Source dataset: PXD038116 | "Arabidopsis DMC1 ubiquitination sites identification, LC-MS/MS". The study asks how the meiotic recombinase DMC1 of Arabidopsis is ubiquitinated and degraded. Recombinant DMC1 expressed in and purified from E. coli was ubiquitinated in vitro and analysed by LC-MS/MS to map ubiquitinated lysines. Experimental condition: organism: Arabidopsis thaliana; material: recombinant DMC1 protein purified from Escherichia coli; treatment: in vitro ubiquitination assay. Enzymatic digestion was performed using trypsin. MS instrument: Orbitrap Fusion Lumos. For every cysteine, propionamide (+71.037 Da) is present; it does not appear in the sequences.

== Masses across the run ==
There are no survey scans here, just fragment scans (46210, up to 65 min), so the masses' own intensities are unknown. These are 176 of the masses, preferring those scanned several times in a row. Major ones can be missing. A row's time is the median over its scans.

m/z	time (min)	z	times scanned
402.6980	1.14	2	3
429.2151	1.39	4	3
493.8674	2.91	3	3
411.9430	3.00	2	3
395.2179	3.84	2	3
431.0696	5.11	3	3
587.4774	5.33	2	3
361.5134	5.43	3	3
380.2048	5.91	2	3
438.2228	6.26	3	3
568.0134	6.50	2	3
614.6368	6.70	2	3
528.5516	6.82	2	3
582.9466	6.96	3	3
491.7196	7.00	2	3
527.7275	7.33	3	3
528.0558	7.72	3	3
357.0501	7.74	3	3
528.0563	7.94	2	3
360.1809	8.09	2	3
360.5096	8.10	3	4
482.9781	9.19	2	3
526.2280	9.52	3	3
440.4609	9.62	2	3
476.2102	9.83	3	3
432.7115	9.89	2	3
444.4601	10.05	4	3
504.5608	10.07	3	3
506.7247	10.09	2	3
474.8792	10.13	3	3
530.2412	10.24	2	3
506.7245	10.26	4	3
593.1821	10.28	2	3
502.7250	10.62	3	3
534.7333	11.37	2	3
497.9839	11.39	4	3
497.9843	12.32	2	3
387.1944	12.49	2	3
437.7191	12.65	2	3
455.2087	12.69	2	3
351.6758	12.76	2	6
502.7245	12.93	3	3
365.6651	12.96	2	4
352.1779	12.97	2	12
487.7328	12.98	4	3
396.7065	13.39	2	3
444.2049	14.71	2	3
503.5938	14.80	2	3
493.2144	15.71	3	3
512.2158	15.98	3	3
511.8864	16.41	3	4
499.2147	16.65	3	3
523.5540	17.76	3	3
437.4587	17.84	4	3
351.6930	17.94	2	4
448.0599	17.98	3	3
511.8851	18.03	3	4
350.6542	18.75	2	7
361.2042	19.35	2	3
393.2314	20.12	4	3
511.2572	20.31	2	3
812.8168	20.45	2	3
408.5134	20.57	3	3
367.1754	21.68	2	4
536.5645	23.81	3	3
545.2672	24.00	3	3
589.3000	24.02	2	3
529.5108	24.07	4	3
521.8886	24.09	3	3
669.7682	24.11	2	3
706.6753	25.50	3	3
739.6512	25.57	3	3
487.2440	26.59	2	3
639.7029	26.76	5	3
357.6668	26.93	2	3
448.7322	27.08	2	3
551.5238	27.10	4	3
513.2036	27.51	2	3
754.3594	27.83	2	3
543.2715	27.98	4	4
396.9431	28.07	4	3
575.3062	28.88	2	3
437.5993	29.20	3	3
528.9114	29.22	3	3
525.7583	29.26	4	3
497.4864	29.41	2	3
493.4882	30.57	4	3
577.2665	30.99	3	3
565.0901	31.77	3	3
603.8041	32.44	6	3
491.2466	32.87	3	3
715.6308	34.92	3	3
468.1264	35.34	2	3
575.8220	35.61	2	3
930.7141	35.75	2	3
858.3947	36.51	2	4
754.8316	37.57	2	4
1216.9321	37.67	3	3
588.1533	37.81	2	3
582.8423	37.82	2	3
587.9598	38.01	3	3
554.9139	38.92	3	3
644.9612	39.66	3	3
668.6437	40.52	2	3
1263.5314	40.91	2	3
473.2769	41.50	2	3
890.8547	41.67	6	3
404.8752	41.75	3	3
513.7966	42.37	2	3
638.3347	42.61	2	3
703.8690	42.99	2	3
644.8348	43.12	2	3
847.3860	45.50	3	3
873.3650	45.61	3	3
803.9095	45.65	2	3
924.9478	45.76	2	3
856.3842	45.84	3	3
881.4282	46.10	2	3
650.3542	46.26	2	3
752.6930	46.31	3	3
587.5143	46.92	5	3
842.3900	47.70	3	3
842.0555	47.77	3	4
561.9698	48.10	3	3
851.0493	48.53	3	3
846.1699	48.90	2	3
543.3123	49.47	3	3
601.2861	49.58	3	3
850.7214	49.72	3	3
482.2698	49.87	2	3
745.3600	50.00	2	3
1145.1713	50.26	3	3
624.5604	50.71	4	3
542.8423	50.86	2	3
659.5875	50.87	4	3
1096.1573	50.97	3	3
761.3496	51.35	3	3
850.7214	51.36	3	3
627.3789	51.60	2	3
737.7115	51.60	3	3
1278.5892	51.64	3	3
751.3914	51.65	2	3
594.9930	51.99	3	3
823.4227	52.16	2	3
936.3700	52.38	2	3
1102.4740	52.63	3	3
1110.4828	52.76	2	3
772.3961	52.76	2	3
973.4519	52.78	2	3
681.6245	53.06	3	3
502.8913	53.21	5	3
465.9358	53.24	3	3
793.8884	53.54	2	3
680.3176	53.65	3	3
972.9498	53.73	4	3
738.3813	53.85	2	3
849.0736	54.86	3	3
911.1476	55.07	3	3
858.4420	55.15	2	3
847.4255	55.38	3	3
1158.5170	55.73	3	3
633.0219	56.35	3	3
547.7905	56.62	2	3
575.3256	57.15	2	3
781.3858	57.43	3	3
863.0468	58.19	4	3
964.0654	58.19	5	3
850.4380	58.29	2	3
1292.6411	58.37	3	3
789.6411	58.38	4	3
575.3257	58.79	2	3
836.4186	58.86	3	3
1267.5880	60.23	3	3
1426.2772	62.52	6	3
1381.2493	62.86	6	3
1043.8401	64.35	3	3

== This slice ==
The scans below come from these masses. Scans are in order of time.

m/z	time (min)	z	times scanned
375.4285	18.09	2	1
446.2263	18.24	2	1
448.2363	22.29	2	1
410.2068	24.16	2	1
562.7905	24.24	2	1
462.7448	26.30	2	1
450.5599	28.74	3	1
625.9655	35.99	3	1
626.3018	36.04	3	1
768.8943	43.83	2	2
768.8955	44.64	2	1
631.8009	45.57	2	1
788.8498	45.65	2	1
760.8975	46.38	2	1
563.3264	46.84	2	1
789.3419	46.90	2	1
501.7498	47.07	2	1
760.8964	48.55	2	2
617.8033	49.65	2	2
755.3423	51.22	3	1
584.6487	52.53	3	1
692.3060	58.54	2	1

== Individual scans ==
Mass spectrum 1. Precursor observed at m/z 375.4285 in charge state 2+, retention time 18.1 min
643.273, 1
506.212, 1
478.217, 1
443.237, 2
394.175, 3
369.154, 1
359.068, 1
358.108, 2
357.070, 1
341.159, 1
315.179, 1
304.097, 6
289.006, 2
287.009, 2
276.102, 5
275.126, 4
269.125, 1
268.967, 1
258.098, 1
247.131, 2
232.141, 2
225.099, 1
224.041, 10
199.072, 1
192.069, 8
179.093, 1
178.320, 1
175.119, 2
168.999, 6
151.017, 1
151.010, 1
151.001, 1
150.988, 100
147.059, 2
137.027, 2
Putative IDs: unknown

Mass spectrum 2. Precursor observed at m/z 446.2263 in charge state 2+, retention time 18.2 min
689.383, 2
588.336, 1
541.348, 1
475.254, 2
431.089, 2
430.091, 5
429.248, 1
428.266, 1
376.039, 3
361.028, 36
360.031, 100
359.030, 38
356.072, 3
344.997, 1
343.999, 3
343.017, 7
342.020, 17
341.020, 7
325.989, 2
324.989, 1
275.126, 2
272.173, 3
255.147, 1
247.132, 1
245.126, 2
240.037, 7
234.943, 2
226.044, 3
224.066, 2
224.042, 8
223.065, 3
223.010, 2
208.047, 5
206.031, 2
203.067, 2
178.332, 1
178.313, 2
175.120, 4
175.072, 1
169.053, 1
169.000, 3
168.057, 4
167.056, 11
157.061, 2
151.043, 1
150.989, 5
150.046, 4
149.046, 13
Putative IDs:
1. SDTIDNVK, probability 90%
Annotation:
175.072  a2
203.067  b2
475.254  y4
588.336  y5
689.383  y6

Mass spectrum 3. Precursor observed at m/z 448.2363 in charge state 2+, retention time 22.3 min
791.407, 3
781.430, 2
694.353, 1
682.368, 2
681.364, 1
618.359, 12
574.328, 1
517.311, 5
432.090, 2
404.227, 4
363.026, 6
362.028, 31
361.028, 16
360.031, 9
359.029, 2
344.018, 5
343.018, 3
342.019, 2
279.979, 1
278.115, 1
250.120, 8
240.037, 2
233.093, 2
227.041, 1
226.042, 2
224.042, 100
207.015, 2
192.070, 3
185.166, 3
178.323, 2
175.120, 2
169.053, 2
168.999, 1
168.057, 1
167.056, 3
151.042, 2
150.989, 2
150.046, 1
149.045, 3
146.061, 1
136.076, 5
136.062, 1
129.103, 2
Putative IDs:
1. NYTITQR, probability 99%
Annotation:
136.076  imm. Y
175.120  y1
250.120  a2
278.115  b2
404.227  y3
517.311  y4
618.359  y5
781.430  y6

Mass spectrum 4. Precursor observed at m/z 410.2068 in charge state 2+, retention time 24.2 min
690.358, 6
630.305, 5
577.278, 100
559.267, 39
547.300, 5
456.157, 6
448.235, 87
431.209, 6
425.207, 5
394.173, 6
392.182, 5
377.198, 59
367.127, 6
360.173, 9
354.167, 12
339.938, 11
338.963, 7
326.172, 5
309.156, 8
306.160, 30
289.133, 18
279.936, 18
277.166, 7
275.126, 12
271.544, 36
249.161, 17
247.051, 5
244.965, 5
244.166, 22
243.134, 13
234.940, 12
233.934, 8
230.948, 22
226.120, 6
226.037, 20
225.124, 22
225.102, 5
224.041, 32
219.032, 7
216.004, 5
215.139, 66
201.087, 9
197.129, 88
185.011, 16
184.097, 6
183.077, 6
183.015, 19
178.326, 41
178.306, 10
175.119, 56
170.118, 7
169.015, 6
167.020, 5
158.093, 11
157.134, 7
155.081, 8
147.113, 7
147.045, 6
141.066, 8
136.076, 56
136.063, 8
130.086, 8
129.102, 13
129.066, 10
Putative IDs:
1. ELEAAMR, probability 95%
Annotation:
158.093  y1-NH3
175.119  y1
183.077  int(EA-H2O)
201.087  int(EA)
215.139  a2
225.124  b2-H2O
243.134  b2
289.133  y2-NH3
306.160  y2
354.167  b3-H2O
360.173  y3-NH3
377.198  y3
425.207  b4-H2O
431.209  y4-NH3
448.235  y4
559.267  y5-H2O
577.278  y5
690.358  y6

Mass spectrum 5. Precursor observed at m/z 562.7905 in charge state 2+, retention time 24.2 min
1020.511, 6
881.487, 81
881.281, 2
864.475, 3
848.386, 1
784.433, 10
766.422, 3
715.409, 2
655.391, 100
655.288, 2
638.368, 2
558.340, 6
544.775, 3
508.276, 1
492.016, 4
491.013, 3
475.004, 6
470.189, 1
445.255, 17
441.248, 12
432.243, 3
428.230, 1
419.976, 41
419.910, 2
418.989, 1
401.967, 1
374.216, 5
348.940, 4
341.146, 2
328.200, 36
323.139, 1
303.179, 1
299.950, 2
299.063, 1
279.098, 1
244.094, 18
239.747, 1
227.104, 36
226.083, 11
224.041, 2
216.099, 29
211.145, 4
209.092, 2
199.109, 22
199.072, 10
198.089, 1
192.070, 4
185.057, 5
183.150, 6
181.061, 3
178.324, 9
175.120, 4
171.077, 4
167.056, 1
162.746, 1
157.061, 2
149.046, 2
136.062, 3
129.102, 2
Putative IDs:
1. NEPEPIAAQR, probability 99%
Annotation:
175.120  y1
183.150  int(PI-CO)
199.109  int(EP-CO)
209.092  int(EP-H2O)
211.145  int(PI)
216.099  a2
226.083  b2-H2O
227.104  int(EP)
244.094  b2
303.179  y2
323.139  b3-H2O
328.200  y6^2+
341.146  b3
374.216  y3
428.230  y4-NH3
432.243  y8-H2O^2+
441.248  y8^2+
445.255  y4
470.189  b4
508.276  int(PEPIA)
558.340  y5
638.368  y6-NH3
655.391  y6
766.422  y7-H2O
784.433  y7
881.487  y8

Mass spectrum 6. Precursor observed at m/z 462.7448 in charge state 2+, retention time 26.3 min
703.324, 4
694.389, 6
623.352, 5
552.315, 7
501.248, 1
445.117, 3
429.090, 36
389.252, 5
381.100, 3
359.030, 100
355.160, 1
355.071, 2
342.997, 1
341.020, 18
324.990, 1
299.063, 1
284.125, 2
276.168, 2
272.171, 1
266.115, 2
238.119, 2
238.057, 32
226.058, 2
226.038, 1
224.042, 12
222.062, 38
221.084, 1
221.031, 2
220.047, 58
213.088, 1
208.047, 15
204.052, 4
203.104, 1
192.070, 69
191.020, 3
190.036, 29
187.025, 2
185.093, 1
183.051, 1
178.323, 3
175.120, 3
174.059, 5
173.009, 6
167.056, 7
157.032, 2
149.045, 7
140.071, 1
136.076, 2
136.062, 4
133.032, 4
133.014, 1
Putative IDs:
1. ETAAYLTR, probability 90%
Annotation:
136.076  imm. Y
175.120  y1
203.104  a2
213.088  b2-H2O
276.168  y2
284.125  b3-H2O
355.160  b4-H2O
389.252  y3
552.315  y4
623.352  y5
694.389  y6

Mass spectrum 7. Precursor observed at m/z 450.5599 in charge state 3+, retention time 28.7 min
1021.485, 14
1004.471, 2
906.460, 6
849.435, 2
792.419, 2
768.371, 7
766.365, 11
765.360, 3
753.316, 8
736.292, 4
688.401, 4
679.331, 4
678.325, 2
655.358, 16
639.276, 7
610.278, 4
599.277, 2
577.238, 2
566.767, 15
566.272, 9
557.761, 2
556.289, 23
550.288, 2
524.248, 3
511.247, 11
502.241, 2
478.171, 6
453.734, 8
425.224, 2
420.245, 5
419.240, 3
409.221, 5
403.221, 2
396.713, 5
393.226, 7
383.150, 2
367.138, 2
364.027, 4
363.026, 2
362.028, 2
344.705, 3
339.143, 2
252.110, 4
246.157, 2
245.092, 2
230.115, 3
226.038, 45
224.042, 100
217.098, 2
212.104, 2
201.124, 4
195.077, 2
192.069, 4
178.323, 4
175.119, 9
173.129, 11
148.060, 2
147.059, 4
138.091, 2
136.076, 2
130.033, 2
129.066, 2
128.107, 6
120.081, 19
Putative IDs:
1. VTQN[+0.9840]GGHVYFAR, probability 99%
Annotation:
120.081  imm. F
136.076  imm. Y
173.129  a2
175.119  y1
201.124  b2
246.157  y2
252.110  int(GGH)
367.138  int(N[+0.9840]GGH)
393.226  y3
396.713  y6^2+
425.224  y7^2+
453.734  y8^2+
511.247  y9^2+
556.289  y4
566.767  y10-NH3^2+
655.358  y5
792.419  y6
849.435  y7
906.460  y8
1021.485  y9

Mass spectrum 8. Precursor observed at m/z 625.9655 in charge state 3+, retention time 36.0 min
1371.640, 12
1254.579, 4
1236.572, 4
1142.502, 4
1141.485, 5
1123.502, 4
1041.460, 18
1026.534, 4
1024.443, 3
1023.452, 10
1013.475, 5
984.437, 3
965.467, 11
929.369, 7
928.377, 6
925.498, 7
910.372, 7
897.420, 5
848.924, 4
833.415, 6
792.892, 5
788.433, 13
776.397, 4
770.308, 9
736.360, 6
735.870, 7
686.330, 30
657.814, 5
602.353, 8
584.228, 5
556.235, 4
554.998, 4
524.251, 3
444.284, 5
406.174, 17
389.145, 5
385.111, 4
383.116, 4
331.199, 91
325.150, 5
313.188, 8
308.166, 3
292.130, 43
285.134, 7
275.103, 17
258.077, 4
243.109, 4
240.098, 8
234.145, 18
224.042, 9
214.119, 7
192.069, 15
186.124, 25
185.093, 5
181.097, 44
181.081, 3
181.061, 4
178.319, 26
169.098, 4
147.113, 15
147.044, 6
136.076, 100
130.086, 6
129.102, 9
Putative IDs:
1. YQNVGGGCTHWGTIPSK, probability 99%
Annotation:
129.102  y1-H2O
130.086  y1-NH3
136.076  imm. Y
147.113  y1
185.093  int(PS)
186.124  int(NV-CO)
214.119  int(NV)
234.145  y2
243.109  int(QN)
275.103  b2-NH3
292.130  b2
313.188  y3-H2O
331.199  y3
389.145  b3-NH3
406.174  b3
444.284  y4
602.353  y6
657.814  y12^2+
686.330  y13^2+
735.870  y14^2+
788.433  y7
792.892  y15^2+
925.498  y8
1026.534  y9
1371.640  y13

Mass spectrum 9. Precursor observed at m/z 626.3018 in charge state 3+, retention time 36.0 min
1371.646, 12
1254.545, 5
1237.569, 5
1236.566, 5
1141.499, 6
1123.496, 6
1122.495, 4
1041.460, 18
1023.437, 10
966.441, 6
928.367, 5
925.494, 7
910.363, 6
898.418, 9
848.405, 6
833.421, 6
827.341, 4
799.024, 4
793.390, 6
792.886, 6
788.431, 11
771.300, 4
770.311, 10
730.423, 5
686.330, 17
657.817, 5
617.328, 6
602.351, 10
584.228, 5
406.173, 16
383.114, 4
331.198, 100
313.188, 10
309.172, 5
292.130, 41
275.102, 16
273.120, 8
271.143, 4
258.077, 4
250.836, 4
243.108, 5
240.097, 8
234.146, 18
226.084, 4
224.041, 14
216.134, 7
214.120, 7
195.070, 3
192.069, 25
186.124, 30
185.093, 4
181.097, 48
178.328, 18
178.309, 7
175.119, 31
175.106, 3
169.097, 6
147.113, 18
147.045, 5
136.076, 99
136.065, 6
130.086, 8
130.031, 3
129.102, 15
Putative IDs:
1. YQNVGGGCTHWGTIPSK via the M+1 peak, probability 99%
Annotation:
129.102  y1-H2O
130.086  y1-NH3
136.076  imm. Y
147.113  y1
185.093  int(PS)
186.124  int(NV-CO)
214.120  int(NV)
216.134  y2-H2O
234.146  y2
243.108  int(QN)
271.143  int(NVG)
275.102  b2-NH3
292.130  b2
313.188  y3-H2O
331.198  y3
406.173  b3
602.351  y6
657.817  y12^2+
686.330  y13^2+
788.431  y7
792.886  y15^2+
793.390  y15^2+ M+1
848.405  y16-NH3^2+
925.494  y8
1371.646  y13

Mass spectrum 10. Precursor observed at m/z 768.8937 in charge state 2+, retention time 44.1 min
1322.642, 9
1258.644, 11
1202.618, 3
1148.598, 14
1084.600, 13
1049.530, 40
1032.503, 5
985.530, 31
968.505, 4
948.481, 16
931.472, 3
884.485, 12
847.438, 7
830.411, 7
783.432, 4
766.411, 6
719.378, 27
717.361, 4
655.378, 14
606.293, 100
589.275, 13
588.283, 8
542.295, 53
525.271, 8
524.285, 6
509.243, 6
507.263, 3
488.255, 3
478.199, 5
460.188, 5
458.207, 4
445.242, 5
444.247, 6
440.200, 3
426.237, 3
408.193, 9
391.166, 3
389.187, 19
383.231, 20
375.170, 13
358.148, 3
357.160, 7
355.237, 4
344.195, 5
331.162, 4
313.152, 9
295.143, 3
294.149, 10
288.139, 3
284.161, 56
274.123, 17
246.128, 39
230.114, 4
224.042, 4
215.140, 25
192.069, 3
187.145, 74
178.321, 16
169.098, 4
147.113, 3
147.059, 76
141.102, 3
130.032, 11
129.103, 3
Putative IDs:
1. TLCVTTQLPTNM[+15.9949]K, probability 99%
Annotation:
129.103  y1-H2O
147.113  y1
187.145  a2
215.140  b2
230.114  int(TQ)
246.128  int(CV-CO)
274.123  int(CV)
288.139  int(LC)
294.149  y2
295.143  int(PTN-H2O)
313.152  int(PTN)
331.162  int(TTQ)
344.195  y3-CH4SO
357.160  int(CVT-H2O)
375.170  int(CVT)
389.187  b3
391.166  y3-NH3
408.193  y3
426.237  int(LPTN)
444.247  int(TTQL)
445.242  y4-CH4SO
460.188  int(PTNM[+15.9949])
488.255  b4
509.243  y4
525.271  y9^2+
542.295  y5-CH4SO
588.283  y5-H2O
606.293  y5
655.378  y6-CH4SO
719.378  y6
830.411  y7-NH3
847.438  y7
884.485  y8-CH4SO
948.481  y8
985.530  y9-CH4SO
1032.503  y9-NH3
1049.530  y9
1084.600  y10-CH4SO
1148.598  y10
1258.644  y11-CH4SO
1322.642  y11

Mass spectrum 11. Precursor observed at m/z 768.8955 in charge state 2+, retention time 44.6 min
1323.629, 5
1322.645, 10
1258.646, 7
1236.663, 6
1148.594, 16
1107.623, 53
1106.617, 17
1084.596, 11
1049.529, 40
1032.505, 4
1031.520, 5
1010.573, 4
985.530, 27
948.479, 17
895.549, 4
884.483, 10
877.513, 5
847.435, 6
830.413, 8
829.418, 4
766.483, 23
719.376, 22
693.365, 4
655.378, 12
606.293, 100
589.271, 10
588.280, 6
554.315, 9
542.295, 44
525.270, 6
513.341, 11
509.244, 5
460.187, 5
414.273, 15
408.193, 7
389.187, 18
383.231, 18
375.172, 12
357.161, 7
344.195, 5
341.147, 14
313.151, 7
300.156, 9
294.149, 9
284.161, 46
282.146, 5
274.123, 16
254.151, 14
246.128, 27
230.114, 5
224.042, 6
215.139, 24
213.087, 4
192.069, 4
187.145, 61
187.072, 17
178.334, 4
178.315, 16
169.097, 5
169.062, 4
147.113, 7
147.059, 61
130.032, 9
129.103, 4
The same precursor as scan 10. The peaks in common include scan 10's y5, y6, y7, y8, y9, y9^2+, y10 and y11.
Putative IDs:
1. TLCVTTQLPTNM[+15.9949]K, probability 99%
Annotation:
129.103  y1-H2O
147.113  y1
187.145  a2
215.139  b2
294.149  y2
313.151  int(PTN)
344.195  y3-CH4SO
357.161  int(CVT-H2O)
375.172  int(CVT)
389.187  b3
408.193  y3
460.187  int(PTNM[+15.9949])
509.244  y4
525.270  y9^2+
542.295  y5-CH4SO
588.280  y5-H2O
589.271  y5-NH3
606.293  y5
655.378  y6-CH4SO
719.376  y6
829.418  y7-H2O
830.413  y7-NH3
847.435  y7
884.483  y8-CH4SO
948.479  y8
985.530  y9-CH4SO
1031.520  y9-H2O
1032.505  y9-NH3
1049.529  y9
1084.596  y10-CH4SO
1148.594  y10
1258.646  y11-CH4SO
1322.645  y11

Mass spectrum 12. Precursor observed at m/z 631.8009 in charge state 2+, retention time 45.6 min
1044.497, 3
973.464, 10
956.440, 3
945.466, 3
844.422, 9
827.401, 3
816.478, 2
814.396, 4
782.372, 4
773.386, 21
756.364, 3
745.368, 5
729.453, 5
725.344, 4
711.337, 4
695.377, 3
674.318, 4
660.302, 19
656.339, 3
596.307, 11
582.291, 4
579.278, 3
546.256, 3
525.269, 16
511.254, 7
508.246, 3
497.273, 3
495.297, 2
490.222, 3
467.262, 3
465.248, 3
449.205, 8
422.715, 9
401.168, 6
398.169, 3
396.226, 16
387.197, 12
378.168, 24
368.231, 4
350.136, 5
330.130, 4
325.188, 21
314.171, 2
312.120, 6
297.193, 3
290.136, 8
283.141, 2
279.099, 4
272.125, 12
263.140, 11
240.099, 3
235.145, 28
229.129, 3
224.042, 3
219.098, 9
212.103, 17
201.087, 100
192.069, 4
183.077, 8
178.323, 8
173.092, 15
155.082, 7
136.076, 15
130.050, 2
Putative IDs:
1. VYDAPNLAEAEA, probability 99%
Annotation:
136.076  imm. Y
201.087  y2-H2O
212.103  int(PN)
219.098  y2
235.145  a2
263.140  b2
272.125  y3-H2O
279.099  int(YD)
283.141  int(APN)
290.136  y3
312.120  int(EAE-H2O)
314.171  int(LAE)
325.188  int(PNL)
330.130  int(EAE)
350.136  int(YDA)
378.168  b3
396.226  int(APNL)
398.169  int(DAPN)
401.168  y4-H2O
449.205  b4
490.222  y5
525.269  int(PNLAE)
546.256  b5
596.307  int(PNLAEA)
660.302  b6
756.364  b7-NH3
773.386  b7
814.396  y8
827.401  b8-NH3
844.422  b8
945.466  a9
956.440  b9-NH3
973.464  b9
1044.497  b10

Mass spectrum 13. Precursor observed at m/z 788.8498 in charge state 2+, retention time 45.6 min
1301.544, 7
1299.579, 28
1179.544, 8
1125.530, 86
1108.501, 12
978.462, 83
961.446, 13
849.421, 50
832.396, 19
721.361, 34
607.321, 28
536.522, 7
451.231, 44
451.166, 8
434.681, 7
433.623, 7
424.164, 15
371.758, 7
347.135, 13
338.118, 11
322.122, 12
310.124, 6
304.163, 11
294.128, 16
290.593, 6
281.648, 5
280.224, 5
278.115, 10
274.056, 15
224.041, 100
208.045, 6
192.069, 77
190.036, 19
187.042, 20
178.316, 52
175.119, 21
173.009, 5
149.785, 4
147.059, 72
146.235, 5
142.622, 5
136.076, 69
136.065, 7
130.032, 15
Putative IDs:
1. GGYCFEQNGVFER, probability 99%
Annotation:
136.076  imm. Y
175.119  y1
278.115  b3
294.128  int(CF-CO)
304.163  y2
310.124  int(YC-CO)
322.122  int(CF)
338.118  int(YC)
451.166  int(CFE)
451.231  y3
607.321  y5
721.361  y6
832.396  y7-NH3
849.421  y7
961.446  y8-NH3
978.462  y8
1108.501  y9-NH3
1125.530  y9
1299.579  y10

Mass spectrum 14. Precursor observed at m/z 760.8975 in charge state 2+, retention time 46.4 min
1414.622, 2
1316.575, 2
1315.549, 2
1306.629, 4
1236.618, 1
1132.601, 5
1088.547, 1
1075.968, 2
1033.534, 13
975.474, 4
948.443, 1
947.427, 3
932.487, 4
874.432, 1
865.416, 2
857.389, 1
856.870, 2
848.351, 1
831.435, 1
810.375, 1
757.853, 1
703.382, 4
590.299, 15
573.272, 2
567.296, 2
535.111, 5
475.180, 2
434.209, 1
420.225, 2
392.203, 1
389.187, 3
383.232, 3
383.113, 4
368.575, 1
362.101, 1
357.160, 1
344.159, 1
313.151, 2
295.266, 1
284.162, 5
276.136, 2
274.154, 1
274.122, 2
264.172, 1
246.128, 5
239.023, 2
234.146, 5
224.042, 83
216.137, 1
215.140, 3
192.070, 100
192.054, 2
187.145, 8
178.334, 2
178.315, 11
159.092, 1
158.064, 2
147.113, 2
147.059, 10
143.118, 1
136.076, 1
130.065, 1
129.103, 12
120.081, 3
Relative to scan 10, this peptide measures about 15.99 Da lighter. Shared peaks include scan 10's b2, b3 and y1. Shifted by that mass: scan 10's y3 to 392.203, y5 to 590.299, y6 to 703.382, y7 to 831.435, y8 to 932.487.
Putative IDs:
1. TLCVTTQLPTNMK, probability 99%
Annotation:
129.103  y1-H2O
147.113  y1
187.145  a2
215.140  b2
389.187  b3
392.203  y3
573.272  y5-NH3
590.299  y5
703.382  y6
831.435  y7
932.487  y8
1033.534  y9
1132.601  y10

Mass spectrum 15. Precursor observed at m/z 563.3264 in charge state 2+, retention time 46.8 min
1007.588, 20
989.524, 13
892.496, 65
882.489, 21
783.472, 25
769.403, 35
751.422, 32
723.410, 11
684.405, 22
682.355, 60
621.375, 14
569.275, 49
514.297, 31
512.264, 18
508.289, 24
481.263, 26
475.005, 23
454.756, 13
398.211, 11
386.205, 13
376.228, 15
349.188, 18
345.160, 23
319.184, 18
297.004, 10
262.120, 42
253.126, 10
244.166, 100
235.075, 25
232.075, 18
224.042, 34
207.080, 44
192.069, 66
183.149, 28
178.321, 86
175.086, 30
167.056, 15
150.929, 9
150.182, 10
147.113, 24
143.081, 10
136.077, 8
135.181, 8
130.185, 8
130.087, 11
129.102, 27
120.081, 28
Putative IDs:
1. FNLHGSLLPK, probability 99%
Annotation:
120.081  imm. F
129.102  y1-H2O
130.087  y1-NH3
147.113  y1
244.166  y2
262.120  b2
376.228  y7^2+
481.263  b9-H2O^2+
512.264  b4
769.403  b7
882.489  b8

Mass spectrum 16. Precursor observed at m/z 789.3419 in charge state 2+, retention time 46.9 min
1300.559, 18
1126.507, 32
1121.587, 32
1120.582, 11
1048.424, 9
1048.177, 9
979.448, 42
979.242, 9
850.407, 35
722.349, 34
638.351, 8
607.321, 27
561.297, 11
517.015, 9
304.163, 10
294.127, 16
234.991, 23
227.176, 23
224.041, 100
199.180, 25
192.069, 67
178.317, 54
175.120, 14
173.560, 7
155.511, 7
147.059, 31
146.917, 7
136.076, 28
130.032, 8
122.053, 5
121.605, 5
Compared with scan 13, the neutral mass is about 0.98 Da heavier. Recurring here: scan 13's y1, y2 and y5. Moved by the same mass: scan 13's y6 to 722.349, y7 to 850.407, y8 to 979.448, y9 to 1126.507, y10 to 1300.559.
Putative IDs:
1. GGYCFEQN[+0.9840]GVFER, probability 99%
Annotation:
136.076  imm. Y
175.120  y1
304.163  y2
607.321  y5
722.349  y6
850.407  y7
979.448  y8
1126.507  y9
1300.559  y10

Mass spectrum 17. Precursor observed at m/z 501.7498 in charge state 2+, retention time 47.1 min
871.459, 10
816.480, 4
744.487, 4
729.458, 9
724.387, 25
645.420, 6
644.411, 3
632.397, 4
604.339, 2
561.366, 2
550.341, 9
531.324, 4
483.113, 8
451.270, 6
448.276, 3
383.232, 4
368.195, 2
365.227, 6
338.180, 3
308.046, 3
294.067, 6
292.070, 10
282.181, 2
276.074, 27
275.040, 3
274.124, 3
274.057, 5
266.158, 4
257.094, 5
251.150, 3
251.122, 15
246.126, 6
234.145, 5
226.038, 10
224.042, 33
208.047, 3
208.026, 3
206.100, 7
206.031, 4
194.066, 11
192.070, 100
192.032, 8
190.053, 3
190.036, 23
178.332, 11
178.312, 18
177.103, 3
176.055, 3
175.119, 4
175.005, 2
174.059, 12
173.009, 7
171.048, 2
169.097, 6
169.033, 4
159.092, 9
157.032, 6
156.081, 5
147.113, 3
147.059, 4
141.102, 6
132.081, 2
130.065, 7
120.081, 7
Putative IDs:
1. MFCVIYR, probability 90%
Annotation:
120.081  imm. F
175.119  y1
251.122  a2
338.180  y2
451.270  y3
550.341  y4
724.387  y5
871.459  y6

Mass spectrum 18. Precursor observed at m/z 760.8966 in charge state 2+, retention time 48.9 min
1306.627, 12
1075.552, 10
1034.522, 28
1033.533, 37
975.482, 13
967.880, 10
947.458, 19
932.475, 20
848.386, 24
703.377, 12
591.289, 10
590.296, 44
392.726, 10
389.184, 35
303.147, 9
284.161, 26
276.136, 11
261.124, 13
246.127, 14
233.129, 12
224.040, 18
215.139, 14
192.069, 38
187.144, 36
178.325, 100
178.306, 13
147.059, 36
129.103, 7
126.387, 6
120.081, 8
Same precursor as scan 14, but 2 min later. Shared peaks include that scan's b2, b3, y5, y6, y8 and y9.
Putative IDs:
1. TLCVTTQLPTNMK, probability 99%
Annotation:
129.103  y1-H2O
187.144  a2
215.139  b2
261.124  y2-NH3
389.184  b3
590.296  y5
703.377  y6
932.475  y8
1033.533  y9
1306.627  y11

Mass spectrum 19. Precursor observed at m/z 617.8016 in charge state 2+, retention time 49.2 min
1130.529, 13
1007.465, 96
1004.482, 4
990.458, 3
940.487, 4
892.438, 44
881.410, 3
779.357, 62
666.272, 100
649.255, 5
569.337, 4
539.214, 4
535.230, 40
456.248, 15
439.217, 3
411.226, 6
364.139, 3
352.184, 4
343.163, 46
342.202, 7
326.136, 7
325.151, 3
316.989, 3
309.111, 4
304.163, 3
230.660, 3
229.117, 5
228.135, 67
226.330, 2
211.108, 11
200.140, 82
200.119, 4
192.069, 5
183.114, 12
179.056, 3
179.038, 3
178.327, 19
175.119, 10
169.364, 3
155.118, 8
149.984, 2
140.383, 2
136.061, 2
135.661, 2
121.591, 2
Putative IDs:
1. NLDLIMGCER, probability 99%
Annotation:
175.119  y1
200.140  a2
211.108  b2-NH3
228.135  b2
229.117  int(LD)
304.163  y2
325.151  b3-H2O
326.136  b3-NH3
342.202  int(LDL)
343.163  b3
439.217  b4-NH3
456.248  b4
535.230  y4
569.337  b5
666.272  y5
779.357  y6
892.438  y7
1007.465  y8

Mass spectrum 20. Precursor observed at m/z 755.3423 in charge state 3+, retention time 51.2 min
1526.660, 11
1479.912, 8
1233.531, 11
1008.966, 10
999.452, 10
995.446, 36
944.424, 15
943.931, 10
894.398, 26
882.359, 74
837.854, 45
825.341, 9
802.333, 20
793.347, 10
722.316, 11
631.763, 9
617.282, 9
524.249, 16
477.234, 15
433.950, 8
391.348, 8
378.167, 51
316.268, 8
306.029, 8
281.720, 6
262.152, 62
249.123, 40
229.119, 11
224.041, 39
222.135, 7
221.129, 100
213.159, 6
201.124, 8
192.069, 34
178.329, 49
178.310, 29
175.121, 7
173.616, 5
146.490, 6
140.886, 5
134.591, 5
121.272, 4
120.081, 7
Putative IDs:
1. TFEVLATN[-17.0265]GDTHLGGEDFDSR, probability 70%
Annotation:
120.081  imm. F
175.121  y1
201.124  int(EV-CO)
213.159  int(VL)
221.129  a2
229.119  int(EV)
249.123  b2
262.152  y2
378.167  b3
477.234  b4
524.249  y4
617.282  y11^2+
802.333  y15^2+
825.341  y7
837.854  y16^2+
882.359  y8
894.398  y17^2+
943.931  y18^2+
944.424  b18^2+
995.446  y9
999.452  y19-H2O^2+

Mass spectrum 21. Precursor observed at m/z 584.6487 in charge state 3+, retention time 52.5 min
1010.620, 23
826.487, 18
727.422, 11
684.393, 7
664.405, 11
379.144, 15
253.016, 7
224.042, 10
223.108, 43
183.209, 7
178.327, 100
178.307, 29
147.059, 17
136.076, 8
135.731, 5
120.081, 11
Putative IDs:
1. SYCGFIAIVGRPNVGK, probability 90%
Annotation:
120.081  imm. F
136.076  imm. Y
223.108  a2
379.144  int(CGF)
664.405  y13^2+
727.422  y7
826.487  y8
1010.620  y10

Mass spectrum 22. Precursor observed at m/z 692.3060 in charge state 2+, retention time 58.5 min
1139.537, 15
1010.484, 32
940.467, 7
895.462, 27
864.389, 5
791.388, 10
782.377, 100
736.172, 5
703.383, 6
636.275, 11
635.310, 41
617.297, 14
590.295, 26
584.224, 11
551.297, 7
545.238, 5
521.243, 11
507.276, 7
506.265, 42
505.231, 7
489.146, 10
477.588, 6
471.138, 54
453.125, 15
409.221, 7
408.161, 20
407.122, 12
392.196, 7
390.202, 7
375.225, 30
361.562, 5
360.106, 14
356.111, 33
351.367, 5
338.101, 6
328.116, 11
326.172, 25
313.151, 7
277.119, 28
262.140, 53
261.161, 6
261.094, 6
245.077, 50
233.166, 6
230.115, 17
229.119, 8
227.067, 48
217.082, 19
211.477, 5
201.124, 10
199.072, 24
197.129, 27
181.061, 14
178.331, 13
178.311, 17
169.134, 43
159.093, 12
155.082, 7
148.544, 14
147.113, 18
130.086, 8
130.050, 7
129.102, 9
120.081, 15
Putative IDs:
1. EDEDLFEMIDK, probability 99%
Annotation:
120.081  imm. F
129.102  y1-H2O
130.086  y1-NH3
147.113  y1
201.124  int(DL-CO)
217.082  a2
227.067  b2-H2O
229.119  int(DL)
233.166  int(LF-CO)
245.077  b2
261.161  int(LF)
262.140  y2
277.119  int(FE)
356.111  b3-H2O
360.106  int(DED)
375.225  y3
390.202  int(LFE)
408.161  int(FEM)
471.138  b4-H2O
489.146  b4
505.231  int(EDLF)
506.265  y4
521.243  int(LFEM)
584.224  b5-H2O
617.297  y5-H2O
635.310  y5
782.377  y6
895.462  y7
1010.484  y8
1139.537  y9

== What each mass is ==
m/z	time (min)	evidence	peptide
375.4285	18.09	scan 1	not assigned
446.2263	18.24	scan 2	SDTIDNVK
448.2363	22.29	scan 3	NYTITQR
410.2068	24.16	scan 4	ELEAAMR
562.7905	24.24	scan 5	NEPEPIAAQR
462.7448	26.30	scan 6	ETAAYLTR
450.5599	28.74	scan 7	VTQN[+0.9840]GGHVYFAR
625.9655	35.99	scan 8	YQNVGGGCTHWGTIPSK
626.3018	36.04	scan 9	YQNVGGGCTHWGTIPSK via the M+1 peak
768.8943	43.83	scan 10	TLCVTTQLPTNM[+15.9949]K
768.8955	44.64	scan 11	TLCVTTQLPTNM[+15.9949]K
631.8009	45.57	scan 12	VYDAPNLAEAEA
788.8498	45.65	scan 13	GGYCFEQNGVFER
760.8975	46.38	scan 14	TLCVTTQLPTNMK
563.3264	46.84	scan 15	FNLHGSLLPK
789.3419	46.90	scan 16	GGYCFEQN[+0.9840]GVFER
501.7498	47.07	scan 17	MFCVIYR
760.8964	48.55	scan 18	TLCVTTQLPTNMK
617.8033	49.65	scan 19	NLDLIMGCER
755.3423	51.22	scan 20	TFEVLATN[-17.0265]GDTHLGGEDFDSR (uncertain)
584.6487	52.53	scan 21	SYCGFIAIVGRPNVGK
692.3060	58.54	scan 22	EDEDLFEMIDK